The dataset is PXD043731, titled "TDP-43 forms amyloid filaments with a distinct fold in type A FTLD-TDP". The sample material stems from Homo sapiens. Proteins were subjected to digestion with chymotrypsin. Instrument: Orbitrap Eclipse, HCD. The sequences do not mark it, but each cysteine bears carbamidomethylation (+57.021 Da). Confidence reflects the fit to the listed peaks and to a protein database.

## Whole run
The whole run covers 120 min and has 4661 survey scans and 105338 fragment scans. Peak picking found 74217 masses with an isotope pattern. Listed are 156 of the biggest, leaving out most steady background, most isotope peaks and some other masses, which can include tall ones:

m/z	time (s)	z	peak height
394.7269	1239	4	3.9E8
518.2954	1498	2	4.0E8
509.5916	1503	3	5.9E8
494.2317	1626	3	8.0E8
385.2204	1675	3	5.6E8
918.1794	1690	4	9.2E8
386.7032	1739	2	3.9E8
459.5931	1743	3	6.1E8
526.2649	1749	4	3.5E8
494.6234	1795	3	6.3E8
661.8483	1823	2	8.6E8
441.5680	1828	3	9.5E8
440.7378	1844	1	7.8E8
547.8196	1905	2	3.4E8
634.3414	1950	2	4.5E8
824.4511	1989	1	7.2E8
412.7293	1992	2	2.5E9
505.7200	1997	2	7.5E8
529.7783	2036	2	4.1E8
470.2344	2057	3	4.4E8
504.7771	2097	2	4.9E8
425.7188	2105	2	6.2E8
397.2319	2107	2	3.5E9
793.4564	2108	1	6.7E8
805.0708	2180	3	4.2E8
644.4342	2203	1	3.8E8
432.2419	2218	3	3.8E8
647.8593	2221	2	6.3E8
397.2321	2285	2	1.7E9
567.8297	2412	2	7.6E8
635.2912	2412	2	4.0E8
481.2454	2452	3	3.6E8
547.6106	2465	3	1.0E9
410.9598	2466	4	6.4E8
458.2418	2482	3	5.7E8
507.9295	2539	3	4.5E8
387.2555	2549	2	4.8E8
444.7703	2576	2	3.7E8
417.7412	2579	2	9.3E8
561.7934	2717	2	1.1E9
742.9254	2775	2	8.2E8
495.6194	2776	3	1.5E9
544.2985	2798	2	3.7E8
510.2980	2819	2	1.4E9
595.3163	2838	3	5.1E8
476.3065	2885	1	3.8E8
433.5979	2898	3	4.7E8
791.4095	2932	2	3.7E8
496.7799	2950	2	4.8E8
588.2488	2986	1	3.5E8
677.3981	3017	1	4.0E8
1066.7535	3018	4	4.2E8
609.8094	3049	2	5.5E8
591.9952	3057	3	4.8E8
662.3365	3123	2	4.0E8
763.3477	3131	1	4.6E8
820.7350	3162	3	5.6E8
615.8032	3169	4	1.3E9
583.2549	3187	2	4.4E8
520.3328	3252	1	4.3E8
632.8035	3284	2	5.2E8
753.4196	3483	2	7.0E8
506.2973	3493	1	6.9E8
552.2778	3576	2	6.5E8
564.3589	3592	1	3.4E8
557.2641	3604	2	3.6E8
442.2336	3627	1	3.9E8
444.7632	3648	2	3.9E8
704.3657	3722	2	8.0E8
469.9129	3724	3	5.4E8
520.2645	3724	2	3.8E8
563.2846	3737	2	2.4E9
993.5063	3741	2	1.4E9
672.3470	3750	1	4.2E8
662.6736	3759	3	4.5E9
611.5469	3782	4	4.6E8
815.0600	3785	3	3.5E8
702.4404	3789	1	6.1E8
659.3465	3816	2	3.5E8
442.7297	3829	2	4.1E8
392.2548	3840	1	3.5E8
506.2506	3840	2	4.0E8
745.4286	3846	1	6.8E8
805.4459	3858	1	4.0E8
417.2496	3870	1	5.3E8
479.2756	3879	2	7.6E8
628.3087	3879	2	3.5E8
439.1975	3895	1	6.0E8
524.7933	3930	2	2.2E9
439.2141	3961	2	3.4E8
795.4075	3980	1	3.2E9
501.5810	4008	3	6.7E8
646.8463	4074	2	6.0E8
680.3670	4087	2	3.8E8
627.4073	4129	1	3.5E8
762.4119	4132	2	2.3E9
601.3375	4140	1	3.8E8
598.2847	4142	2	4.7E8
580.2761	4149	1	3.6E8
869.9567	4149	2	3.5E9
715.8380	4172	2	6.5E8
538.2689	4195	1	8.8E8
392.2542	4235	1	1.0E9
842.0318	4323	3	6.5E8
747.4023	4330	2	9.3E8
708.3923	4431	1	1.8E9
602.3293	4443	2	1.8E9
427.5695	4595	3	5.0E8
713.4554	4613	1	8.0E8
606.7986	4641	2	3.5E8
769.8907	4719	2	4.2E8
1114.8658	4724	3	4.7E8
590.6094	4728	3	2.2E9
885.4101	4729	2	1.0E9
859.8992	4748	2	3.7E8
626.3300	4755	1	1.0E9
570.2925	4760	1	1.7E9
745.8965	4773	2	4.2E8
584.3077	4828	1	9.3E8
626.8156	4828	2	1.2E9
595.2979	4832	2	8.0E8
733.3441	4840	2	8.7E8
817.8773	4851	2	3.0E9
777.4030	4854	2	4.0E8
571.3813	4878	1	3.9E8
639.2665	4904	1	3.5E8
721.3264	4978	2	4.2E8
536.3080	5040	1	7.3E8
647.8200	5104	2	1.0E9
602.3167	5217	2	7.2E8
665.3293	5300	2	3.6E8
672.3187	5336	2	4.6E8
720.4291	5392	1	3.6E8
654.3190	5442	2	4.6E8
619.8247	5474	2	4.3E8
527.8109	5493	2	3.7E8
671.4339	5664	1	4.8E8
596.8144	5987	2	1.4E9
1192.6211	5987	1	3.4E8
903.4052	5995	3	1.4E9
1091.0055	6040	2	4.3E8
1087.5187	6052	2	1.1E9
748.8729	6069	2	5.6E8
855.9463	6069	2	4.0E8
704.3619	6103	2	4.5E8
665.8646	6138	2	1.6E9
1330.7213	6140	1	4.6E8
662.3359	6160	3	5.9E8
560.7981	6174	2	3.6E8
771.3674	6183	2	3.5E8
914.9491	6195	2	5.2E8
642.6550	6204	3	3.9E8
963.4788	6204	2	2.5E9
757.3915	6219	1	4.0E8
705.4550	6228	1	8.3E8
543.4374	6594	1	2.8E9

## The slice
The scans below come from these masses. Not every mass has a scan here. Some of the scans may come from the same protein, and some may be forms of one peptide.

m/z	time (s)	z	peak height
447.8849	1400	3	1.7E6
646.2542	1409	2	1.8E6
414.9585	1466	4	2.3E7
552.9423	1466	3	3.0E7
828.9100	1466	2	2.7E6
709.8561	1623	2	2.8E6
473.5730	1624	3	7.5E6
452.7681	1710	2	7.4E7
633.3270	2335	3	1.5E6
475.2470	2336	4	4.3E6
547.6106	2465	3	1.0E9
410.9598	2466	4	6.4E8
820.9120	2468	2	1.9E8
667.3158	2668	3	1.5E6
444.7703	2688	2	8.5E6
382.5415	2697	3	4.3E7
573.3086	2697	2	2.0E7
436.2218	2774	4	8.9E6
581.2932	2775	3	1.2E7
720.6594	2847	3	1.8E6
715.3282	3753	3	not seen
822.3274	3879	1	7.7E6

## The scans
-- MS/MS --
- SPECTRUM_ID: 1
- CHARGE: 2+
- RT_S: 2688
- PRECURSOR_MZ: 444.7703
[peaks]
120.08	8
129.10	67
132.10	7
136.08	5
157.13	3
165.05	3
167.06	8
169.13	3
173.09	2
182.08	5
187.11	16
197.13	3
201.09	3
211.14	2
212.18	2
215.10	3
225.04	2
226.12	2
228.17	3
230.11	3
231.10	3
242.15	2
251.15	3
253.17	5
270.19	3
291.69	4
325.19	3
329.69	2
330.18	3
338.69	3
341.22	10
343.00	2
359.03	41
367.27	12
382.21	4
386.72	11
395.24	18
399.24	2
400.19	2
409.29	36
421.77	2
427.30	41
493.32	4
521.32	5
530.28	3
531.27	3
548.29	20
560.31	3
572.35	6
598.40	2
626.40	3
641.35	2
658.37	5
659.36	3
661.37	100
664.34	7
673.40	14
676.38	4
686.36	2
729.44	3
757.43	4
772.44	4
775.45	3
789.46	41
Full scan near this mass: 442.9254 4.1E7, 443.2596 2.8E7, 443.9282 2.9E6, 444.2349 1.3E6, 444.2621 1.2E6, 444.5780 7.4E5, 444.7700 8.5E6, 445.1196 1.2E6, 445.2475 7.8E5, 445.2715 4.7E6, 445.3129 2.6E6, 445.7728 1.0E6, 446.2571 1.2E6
Fragment annotation: y1+ at 132.10, y4+ at 548.29, y5+ at 661.37, y6+ at 789.46, y6++ at 395.24, b2+ at 228.17, b5+ at 626.40, b6+ at 757.43, y4-H2O+ at 530.28, y6-NH3+ at 772.44, y6-NH3++ at 386.72, b2-NH3+ at 211.14, a5+ at 598.40, a6+ at 729.44, LRE internal at 399.24
Best candidate: VKLREML, probability 95%

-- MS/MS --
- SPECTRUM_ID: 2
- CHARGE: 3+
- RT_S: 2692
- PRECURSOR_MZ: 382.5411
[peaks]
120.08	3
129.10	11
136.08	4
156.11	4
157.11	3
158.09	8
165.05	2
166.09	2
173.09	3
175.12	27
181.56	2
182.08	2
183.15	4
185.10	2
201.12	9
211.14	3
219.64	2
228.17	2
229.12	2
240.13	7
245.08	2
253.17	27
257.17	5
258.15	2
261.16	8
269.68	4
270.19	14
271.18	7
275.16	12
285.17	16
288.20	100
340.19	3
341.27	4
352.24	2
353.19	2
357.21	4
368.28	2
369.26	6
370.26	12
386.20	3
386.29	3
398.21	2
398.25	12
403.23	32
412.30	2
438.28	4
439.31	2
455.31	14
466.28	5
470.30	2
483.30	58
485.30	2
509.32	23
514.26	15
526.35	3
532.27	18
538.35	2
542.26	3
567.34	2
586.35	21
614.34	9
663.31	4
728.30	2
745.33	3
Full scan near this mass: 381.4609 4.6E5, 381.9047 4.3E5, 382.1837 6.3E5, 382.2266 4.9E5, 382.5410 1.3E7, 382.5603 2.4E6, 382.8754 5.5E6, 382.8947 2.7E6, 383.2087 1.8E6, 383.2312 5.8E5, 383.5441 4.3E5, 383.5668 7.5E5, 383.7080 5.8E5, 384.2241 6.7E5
Fragment annotation: y1+ at 175.12, y2+ at 288.20, y3+ at 403.23, y4+ at 532.27, y5+ at 663.31, b2+ at 270.19, b3+ at 369.26, b4+ at 483.30, b5+ at 614.34, y1-H2O+ at 157.11, y1-NH3+ at 158.09, y2-NH3+ at 271.18, y3-NH3+ at 386.20, y4-H2O+ at 514.26, b2-NH3+ at 253.17, b3-NH3+ at 352.24, b4-NH3+ at 466.28, a3+ at 341.27, a4+ at 455.31, a5+ at 586.35, DL-CO internal at 201.12, DL internal at 229.12, ED internal at 245.08
Best candidate: IRVNMEDLR, probability 99%

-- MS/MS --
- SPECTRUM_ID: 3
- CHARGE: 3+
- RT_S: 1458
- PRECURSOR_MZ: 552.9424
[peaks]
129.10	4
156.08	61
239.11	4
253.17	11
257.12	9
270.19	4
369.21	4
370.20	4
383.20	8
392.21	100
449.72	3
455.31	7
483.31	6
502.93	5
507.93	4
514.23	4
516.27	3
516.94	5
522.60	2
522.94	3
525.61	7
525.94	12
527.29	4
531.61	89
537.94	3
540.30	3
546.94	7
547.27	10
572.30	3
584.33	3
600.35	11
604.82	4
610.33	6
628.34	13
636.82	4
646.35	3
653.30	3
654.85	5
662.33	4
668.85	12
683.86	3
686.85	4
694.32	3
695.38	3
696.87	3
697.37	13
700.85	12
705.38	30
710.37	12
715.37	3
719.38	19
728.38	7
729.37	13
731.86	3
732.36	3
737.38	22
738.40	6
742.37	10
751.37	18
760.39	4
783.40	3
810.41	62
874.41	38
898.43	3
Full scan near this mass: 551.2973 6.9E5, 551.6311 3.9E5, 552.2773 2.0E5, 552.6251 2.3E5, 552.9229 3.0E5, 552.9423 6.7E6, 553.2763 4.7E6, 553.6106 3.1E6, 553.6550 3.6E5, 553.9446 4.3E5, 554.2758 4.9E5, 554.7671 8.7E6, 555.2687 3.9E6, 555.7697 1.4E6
Fragment annotation: y1+ at 156.08, y2+ at 257.12, y4+ at 514.23, y6+ at 783.40, y6++ at 392.21, y7+ at 898.43, y7++ at 449.72, y11++ at 694.32, b2+ at 270.19, b4+ at 483.31, b7+ at 874.41, b9++ at 572.30, b10++ at 636.82, b11++ at 700.85, b12++ at 751.37, y2-H2O+ at 239.11, y5-NH3+ at 653.30, y6-H2O++ at 383.20, b2-NH3+ at 253.17, b6-CH4SO+ at 695.38, b7-CH4SO+ at 810.41, a4+ at 455.31, parent-CH4SO+++ at 531.61, parent-H2O+++ at 546.94, parent-NH3+++ at 547.27, LREQ internal at 527.29
Best candidate: IRVNM[+15.9949]EDLREQTH, probability 99%

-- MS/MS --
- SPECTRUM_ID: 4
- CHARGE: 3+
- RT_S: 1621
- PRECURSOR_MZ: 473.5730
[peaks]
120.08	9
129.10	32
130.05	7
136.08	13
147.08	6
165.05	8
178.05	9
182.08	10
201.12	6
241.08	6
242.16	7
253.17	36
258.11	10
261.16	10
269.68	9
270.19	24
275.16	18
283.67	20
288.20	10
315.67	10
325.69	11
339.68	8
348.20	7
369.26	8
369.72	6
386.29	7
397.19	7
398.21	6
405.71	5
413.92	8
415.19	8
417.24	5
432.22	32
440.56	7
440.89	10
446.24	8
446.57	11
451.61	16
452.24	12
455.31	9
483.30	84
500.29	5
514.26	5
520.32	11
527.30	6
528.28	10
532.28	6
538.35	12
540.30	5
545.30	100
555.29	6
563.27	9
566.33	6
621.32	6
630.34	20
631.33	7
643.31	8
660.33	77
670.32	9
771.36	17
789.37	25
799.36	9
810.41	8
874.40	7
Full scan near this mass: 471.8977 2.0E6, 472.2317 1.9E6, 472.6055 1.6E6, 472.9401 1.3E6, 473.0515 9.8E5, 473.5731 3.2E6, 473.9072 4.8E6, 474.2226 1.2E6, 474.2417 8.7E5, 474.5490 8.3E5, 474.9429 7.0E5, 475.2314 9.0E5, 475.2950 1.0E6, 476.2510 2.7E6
Relative to scan 3, this peptide measures about 238.11 Da lighter. Recurring here: scan 3's b2+, b4+ and b7+. Shifted by that mass: that scan's y6+ to 545.30 (y4+ here), y7+ to 660.33 (y5+ here).
Fragment annotation: y1+ at 147.08, y3+ at 432.22, y4+ at 545.30, y5+ at 660.33, y6+ at 789.37, b2+ at 270.19, b3+ at 369.26, b4+ at 483.30, b4++ at 242.16, b5+ at 630.34, b5++ at 315.67, b7+ at 874.40, y1-NH3+ at 130.05, y2-H2O+ at 258.11, y3-NH3+ at 415.19, y4-H2O+ at 527.30, y4-NH3+ at 528.28, y5-NH3+ at 643.31, y6-H2O+ at 771.36, b2-NH3+ at 253.17, b7-CH4SO+ at 810.41, a4+ at 455.31, parent-CH4SO+++ at 452.24, EDLR internal at 514.26
Best candidate: IRVNM[+15.9949]EDLREQ, probability 99%

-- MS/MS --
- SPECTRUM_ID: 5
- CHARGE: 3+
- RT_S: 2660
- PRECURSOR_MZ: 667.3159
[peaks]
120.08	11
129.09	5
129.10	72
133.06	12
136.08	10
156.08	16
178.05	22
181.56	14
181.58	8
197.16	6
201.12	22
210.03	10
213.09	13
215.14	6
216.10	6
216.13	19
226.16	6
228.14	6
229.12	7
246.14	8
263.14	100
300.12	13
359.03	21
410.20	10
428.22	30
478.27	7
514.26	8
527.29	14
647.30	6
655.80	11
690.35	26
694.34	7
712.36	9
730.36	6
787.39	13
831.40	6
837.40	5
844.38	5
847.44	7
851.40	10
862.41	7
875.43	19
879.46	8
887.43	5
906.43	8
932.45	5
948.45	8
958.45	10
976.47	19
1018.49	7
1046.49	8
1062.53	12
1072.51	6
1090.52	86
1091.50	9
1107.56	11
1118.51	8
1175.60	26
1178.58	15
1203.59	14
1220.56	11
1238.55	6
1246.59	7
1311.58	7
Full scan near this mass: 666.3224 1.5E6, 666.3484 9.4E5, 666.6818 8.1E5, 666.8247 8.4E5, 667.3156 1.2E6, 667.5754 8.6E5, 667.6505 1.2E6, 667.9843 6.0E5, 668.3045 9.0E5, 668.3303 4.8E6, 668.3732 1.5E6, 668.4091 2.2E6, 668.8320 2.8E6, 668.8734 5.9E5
Fragment annotation: y2+ at 263.14, y4+ at 478.27, y6+ at 690.35, b7+ at 851.40, b11++ at 655.80, b11-CH4SO+ at 1246.59, F immonium at 120.08
Best candidate: KLEEM[+15.9949]GFKDTDPDSKPF, probability 90%

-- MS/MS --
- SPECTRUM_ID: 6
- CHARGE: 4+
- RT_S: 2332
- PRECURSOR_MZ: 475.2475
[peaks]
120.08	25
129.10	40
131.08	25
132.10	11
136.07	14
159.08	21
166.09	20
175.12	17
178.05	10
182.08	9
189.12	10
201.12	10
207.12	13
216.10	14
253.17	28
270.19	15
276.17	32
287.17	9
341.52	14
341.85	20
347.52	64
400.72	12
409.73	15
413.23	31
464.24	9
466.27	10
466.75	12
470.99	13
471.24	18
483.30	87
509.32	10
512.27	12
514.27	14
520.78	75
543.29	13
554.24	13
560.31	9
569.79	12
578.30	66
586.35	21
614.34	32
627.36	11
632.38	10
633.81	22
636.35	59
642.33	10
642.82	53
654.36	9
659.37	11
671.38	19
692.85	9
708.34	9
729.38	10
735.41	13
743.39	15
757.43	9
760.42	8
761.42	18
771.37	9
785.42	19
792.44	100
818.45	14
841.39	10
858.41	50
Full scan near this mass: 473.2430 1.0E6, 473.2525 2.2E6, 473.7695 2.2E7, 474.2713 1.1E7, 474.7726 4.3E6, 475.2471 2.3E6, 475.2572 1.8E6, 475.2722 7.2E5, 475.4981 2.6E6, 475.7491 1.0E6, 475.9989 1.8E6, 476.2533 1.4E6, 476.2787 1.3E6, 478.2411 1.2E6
Compared with scan 2, this peptide measures about 752.36 Da heavier. The peaks in common include scan 2's b2+, b4+, b5+ and y1+.
Fragment annotation: y1+ at 175.12, y2+ at 276.17, y3+ at 413.23, y3++ at 207.12, y4+ at 514.27, y5+ at 642.33, y6+ at 771.37, y7++ at 464.24, y8++ at 520.78, y8+++ at 347.52, y9++ at 578.30, y10++ at 642.82, y11++ at 708.34, b2+ at 270.19, b4+ at 483.30, b5+ at 614.34, b6+ at 743.39, b7+ at 858.41, b11++ at 692.85, y8-NH3++ at 512.27, y9-NH3++ at 569.79, y10-H2O++ at 633.81, b2-NH3+ at 253.17, b7-NH3+ at 841.39, a5+ at 586.35, parent-NH3++++ at 470.99, parent-NH3++++ isotope at 471.24
Best candidate: IRVNMEDLREQTHTR, probability 99%

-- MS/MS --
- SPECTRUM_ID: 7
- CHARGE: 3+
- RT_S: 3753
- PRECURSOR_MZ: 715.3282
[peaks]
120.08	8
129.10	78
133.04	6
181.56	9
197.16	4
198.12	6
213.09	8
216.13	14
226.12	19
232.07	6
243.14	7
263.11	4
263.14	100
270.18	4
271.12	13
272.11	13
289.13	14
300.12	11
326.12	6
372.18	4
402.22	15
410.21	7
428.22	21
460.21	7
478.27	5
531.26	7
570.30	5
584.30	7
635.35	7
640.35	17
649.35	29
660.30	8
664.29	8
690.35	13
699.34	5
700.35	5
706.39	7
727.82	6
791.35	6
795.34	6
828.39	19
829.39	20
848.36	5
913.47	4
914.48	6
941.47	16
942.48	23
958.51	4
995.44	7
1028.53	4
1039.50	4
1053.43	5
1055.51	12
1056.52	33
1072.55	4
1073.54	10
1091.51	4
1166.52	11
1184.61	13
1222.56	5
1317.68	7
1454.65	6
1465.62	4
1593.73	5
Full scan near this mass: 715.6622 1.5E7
Against scan 5, this peptide measures about 144.04 Da heavier. The peaks in common include scan 5's y2+, y4+ and y6+. Shifted by that mass, divided by the ion's charge: that scan's b7+ to 995.44 (b8+ here), b11++ to 727.82 (b12++ here).
Fragment annotation: y2+ at 263.14, y4+ at 478.27, y6+ at 690.35, b2+ at 289.13, b3+ at 402.22, b4+ at 531.26, b5+ at 660.30, b6+ at 791.35, b7+ at 848.36, b8+ at 995.44, b12+ at 1454.65, b12++ at 727.82, b2-H2O+ at 271.12, b2-NH3+ at 272.11, a1+ at 133.04, PDS internal at 300.12, LEE internal at 372.18, PDSK internal at 428.22, KDTD internal at 460.21, F immonium at 120.08
Best candidate: CKLEEMGFKDTDPDSKPF, probability 99%

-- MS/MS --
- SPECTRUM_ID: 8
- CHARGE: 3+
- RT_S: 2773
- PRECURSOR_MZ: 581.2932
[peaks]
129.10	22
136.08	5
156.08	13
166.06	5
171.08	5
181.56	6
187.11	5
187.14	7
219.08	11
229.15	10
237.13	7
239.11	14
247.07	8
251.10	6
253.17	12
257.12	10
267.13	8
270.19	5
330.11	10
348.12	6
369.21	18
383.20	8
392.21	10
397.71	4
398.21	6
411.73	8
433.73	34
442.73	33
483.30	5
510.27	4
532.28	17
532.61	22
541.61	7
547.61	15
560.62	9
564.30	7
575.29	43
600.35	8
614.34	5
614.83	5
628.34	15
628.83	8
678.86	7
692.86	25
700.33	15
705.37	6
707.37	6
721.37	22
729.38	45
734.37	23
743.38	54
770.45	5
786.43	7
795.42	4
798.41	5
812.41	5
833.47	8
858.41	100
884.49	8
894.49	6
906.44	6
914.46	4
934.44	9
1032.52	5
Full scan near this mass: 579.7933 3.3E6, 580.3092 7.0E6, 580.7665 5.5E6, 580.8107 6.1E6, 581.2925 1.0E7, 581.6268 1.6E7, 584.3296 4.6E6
Relative to scan 6, the neutral mass is about 156.10 Da lighter. Shared peaks include scan 6's b2+, b4+, b5+, b6+, b7+ and b11++. Moved by the same mass, divided by the ion's charge: that scan's y3+ to 257.12 (y2+ here), y8++ to 442.73 (y7++ here).
Fragment annotation: y2+ at 257.12, y7++ at 442.73, b2+ at 270.19, b4+ at 483.30, b5+ at 614.34, b6+ at 743.38, b7+ at 858.41, b9++ at 564.30, b10++ at 628.83, b11++ at 692.86, y2-H2O+ at 239.11, y7-H2O++ at 433.73, b2-NH3+ at 253.17, b12-H2O++ at 734.37, parent-H2O+++ at 575.29
Best candidate: IRVNMEDLREQTHT, probability 99%

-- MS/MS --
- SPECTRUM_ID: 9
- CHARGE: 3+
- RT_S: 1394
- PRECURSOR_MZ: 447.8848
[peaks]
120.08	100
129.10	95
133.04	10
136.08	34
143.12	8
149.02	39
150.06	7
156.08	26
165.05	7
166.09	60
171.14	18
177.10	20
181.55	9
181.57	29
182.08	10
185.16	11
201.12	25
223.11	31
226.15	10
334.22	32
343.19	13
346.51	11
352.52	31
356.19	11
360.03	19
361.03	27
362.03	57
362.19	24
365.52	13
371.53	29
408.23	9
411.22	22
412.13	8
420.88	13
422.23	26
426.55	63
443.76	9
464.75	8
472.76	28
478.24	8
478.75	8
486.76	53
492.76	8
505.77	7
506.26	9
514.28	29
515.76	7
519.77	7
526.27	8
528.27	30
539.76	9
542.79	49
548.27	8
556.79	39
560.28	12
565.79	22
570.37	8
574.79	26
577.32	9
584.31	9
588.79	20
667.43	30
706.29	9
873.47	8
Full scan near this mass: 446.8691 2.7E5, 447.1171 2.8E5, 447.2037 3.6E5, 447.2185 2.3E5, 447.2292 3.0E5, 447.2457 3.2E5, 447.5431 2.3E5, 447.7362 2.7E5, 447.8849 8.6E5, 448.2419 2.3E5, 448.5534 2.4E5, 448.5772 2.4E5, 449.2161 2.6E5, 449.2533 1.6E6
Fragment annotation: y1+ at 166.09, y2+ at 223.11, b6++ at 422.23, b7++ at 486.76, b8++ at 560.28, b9++ at 588.79, b4-NH3+ at 584.31, b7-NH3++ at 478.24, parent-CH4SO+++ at 426.55, F immonium at 120.08, C(cam) immonium at 133.04
Best candidate: RRCKLEEM[+15.9949]GF, probability 90%

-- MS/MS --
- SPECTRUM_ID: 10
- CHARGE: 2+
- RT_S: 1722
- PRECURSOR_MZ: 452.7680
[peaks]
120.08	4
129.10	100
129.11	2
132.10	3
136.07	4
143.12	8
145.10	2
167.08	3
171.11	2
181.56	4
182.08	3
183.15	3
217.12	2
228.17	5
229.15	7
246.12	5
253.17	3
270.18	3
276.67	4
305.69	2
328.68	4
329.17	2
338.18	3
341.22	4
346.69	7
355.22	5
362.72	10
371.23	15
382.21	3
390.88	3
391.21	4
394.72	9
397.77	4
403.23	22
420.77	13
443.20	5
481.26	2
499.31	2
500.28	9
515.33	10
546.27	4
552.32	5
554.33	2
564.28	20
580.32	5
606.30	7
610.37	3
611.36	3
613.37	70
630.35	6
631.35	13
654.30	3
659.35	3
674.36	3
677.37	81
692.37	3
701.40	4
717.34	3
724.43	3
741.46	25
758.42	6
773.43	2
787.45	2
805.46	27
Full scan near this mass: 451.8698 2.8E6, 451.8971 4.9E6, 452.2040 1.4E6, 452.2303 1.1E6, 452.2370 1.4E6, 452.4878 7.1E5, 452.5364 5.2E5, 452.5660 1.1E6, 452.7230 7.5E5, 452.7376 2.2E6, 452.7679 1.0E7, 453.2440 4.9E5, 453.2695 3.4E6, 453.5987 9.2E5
Compared with scan 1, this peptide measures about 16.00 Da heavier. The peaks in common include scan 1's b2+ and y1+. Shifted by that mass, divided by the ion's charge: that scan's b6+ to 773.43, y4+ to 564.28, y5+ to 677.37, y6+ to 805.46, y6++ to 403.23.
Fragment annotation: y1+ at 132.10, y4+ at 564.28, y5+ at 677.37, y6+ at 805.46, y6++ at 403.23, b2+ at 228.17, b6+ at 773.43, y4-CH4SO+ at 500.28, y4-H2O+ at 546.27, y5-CH4SO+ at 613.37, y5-H2O+ at 659.35, y6-CH4SO+ at 741.46, y6-H2O+ at 787.45, y6-CH4SO++ at 371.23, y6-NH3++ at 394.72, parent-CH4SO++ at 420.77, R immonium at 129.11
Best candidate: VKLREM[+15.9949]L, probability 95%

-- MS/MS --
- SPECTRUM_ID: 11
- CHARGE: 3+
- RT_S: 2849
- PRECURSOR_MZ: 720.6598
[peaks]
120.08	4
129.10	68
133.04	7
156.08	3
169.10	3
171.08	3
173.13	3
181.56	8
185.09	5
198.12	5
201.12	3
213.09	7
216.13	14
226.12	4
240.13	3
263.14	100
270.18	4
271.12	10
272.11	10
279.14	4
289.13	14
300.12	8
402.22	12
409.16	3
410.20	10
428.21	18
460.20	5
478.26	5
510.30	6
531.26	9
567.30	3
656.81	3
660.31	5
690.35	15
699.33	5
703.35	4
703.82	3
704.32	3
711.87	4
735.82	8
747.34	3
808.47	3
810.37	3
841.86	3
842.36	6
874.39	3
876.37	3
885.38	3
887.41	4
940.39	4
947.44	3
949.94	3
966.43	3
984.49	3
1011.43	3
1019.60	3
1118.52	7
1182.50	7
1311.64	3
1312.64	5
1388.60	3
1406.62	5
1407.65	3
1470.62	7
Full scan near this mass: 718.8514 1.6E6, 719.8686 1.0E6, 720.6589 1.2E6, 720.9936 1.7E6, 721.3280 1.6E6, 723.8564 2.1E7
Relative to scan 7, the neutral mass is about 15.99 Da heavier. Shared peaks include scan 7's b2+, b3+, b4+, b5+, y2+, y4+ and y6+. Moved by the same mass, divided by the ion's charge: that scan's b8+ to 1011.43, b12++ to 735.82.
Fragment annotation: y2+ at 263.14, y4+ at 478.26, y6+ at 690.35, b2+ at 289.13, b3+ at 402.22, b4+ at 531.26, b5+ at 660.31, b8+ at 1011.43, b12++ at 735.82, b14++ at 841.86, b15++ at 885.38, b2-H2O+ at 271.12, b2-NH3+ at 272.11, b8-CH4SO+ at 947.44, b15-H2O++ at 876.37, a1+ at 133.04, parent-CH4SO+++ at 699.33, DP-CO internal at 185.09, SK-H2O internal at 198.12, DP internal at 213.09, SK internal at 216.13, PDS internal at 300.12, PDSK internal at 428.21, KDTD internal at 460.20, F immonium at 120.08, b14++ isotope at 842.36
Best candidate: CKLEEM[+15.9949]GFKDTDPDSKPF, probability 99%

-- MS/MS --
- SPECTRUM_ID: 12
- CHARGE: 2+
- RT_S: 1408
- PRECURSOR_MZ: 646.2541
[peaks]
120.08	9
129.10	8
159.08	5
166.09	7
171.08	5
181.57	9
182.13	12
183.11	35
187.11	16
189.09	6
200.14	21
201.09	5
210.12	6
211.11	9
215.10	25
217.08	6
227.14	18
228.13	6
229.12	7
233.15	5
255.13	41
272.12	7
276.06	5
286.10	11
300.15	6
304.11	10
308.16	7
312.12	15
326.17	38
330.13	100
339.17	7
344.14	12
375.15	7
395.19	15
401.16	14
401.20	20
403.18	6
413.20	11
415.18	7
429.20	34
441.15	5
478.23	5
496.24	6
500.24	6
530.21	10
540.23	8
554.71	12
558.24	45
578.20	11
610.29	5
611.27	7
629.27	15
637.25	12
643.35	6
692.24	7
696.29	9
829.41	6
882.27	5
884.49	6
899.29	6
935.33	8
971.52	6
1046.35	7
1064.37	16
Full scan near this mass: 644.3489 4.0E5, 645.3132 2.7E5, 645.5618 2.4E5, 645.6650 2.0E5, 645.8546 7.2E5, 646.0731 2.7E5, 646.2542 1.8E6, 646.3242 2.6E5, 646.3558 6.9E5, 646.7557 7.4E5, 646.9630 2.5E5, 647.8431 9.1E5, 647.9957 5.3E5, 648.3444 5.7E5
Fragment annotation: y1+ at 166.09, y3+ at 441.15, y4+ at 578.20, y5+ at 692.24, y7+ at 935.33, y8+ at 1064.37, b2+ at 228.13, y8-H2O+ at 1046.35, b2-H2O+ at 210.12, b2-NH3+ at 211.11, b3-H2O+ at 339.17, b6-H2O+ at 696.29, b9-H2O++ at 554.71, a2+ at 200.14, parent-H2O++ at 637.25, F immonium at 120.08
Best candidate: QVENENHCDF, probability 99%

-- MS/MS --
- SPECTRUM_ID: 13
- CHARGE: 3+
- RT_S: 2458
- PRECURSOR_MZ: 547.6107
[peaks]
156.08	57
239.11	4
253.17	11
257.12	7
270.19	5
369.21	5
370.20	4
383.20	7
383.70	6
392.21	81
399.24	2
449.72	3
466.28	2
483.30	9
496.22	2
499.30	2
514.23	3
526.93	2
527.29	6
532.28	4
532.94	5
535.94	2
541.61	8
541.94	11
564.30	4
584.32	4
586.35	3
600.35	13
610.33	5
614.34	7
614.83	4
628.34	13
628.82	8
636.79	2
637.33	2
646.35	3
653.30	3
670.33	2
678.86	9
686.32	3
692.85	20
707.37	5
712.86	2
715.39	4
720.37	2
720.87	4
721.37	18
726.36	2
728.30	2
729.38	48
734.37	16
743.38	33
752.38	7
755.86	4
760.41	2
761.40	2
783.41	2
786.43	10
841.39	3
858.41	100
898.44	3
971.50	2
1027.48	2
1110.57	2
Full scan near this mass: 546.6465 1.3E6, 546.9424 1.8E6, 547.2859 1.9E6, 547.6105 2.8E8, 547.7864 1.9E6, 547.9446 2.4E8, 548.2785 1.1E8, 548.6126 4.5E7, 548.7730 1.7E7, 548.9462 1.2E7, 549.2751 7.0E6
Compared with scan 3, the neutral mass is about 16.00 Da lighter. Recurring here: that scan's b4+, y1+, y2+, y4+, y6+, y6++, y7+ and y7++. Shifted by that mass, divided by the ion's charge: that scan's b7+ to 858.41, b9++ to 564.30, b10++ to 628.82, b11++ to 692.85, y11++ to 686.32.
Fragment annotation: y1+ at 156.08, y2+ at 257.12, y4+ at 514.23, y5+ at 670.33, y6+ at 783.41, y6++ at 392.21, y7+ at 898.44, y7++ at 449.72, y8+ at 1027.48, y10++ at 636.79, y11++ at 686.32, b2+ at 270.19, b4+ at 483.30, b5+ at 614.34, b6+ at 743.38, b7+ at 858.41, b8+ at 971.50, b9++ at 564.30, b10++ at 628.82, b11++ at 692.85, y2-H2O+ at 239.11, y4-H2O+ at 496.22, y5-NH3+ at 653.30, y6-H2O++ at 383.20, y6-NH3++ at 383.70, y12-NH3++ at 755.86, b2-NH3+ at 253.17, b4-NH3+ at 466.28, b6-NH3+ at 726.36, b7-NH3+ at 841.39, b9-NH3+ at 1110.57, b12-H2O++ at 734.37, a5+ at 586.35, parent-H2O+++ at 541.61, parent-NH3+++ at 541.94, LRE internal at 399.24
Best candidate: IRVNMEDLREQTH, probability 99%

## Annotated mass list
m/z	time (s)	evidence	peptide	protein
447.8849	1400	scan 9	RRCKLEEM[+15.9949]GF	SEPTIN11 (or a close relative)
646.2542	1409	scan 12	QVENENHCDF	SEPTIN11 (or a close relative)
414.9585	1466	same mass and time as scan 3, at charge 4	IRVNM[+15.9949]EDLREQTH	SEPTIN11 (or a close relative)
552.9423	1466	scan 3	IRVNM[+15.9949]EDLREQTH	SEPTIN11 (or a close relative)
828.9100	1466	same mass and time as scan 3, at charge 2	IRVNM[+15.9949]EDLREQTH	SEPTIN11 (or a close relative)
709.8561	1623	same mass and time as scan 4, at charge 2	IRVNM[+15.9949]EDLREQ	SEPTIN11 (or a close relative)
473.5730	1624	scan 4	IRVNM[+15.9949]EDLREQ	SEPTIN11 (or a close relative)
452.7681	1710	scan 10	VKLREM[+15.9949]L	SEPTIN11 (or a close relative)
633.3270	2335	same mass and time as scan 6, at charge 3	IRVNMEDLREQTHTR	SEPTIN11 (or a close relative)
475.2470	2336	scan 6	IRVNMEDLREQTHTR	SEPTIN11 (or a close relative)
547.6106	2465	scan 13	IRVNMEDLREQTH	SEPTIN11 (or a close relative)
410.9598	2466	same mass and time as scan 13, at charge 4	IRVNMEDLREQTH	SEPTIN11 (or a close relative)
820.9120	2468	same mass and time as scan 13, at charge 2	IRVNMEDLREQTH	SEPTIN11 (or a close relative)
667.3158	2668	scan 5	KLEEM[+15.9949]GFKDTDPDSKPF	SEPTIN11 (or a close relative)
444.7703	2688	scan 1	VKLREML	SEPTIN11 (or a close relative)
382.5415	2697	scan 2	IRVNMEDLR	SEPTIN11 (or a close relative)
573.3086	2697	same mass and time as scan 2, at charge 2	IRVNMEDLR	SEPTIN11 (or a close relative)
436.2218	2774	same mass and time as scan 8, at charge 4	IRVNMEDLREQTHT	SEPTIN11 (or a close relative)
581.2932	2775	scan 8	IRVNMEDLREQTHT	SEPTIN11 (or a close relative)
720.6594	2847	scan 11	CKLEEM[+15.9949]GFKDTDPDSKPF	SEPTIN11 (or a close relative)
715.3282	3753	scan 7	CKLEEMGFKDTDPDSKPF	SEPTIN11 (or a close relative)
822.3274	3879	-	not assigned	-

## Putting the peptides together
- Scans 1, 2, 3, 4, 5, 6, 7, 8, 9, 10, 11, 12 and 13: 10 peptides of Septin-11 (SEPTIN11, Q9NVA2). These scans cover residues 261-292 and 298-317 of its 429 residues. Each could also come from a close relative.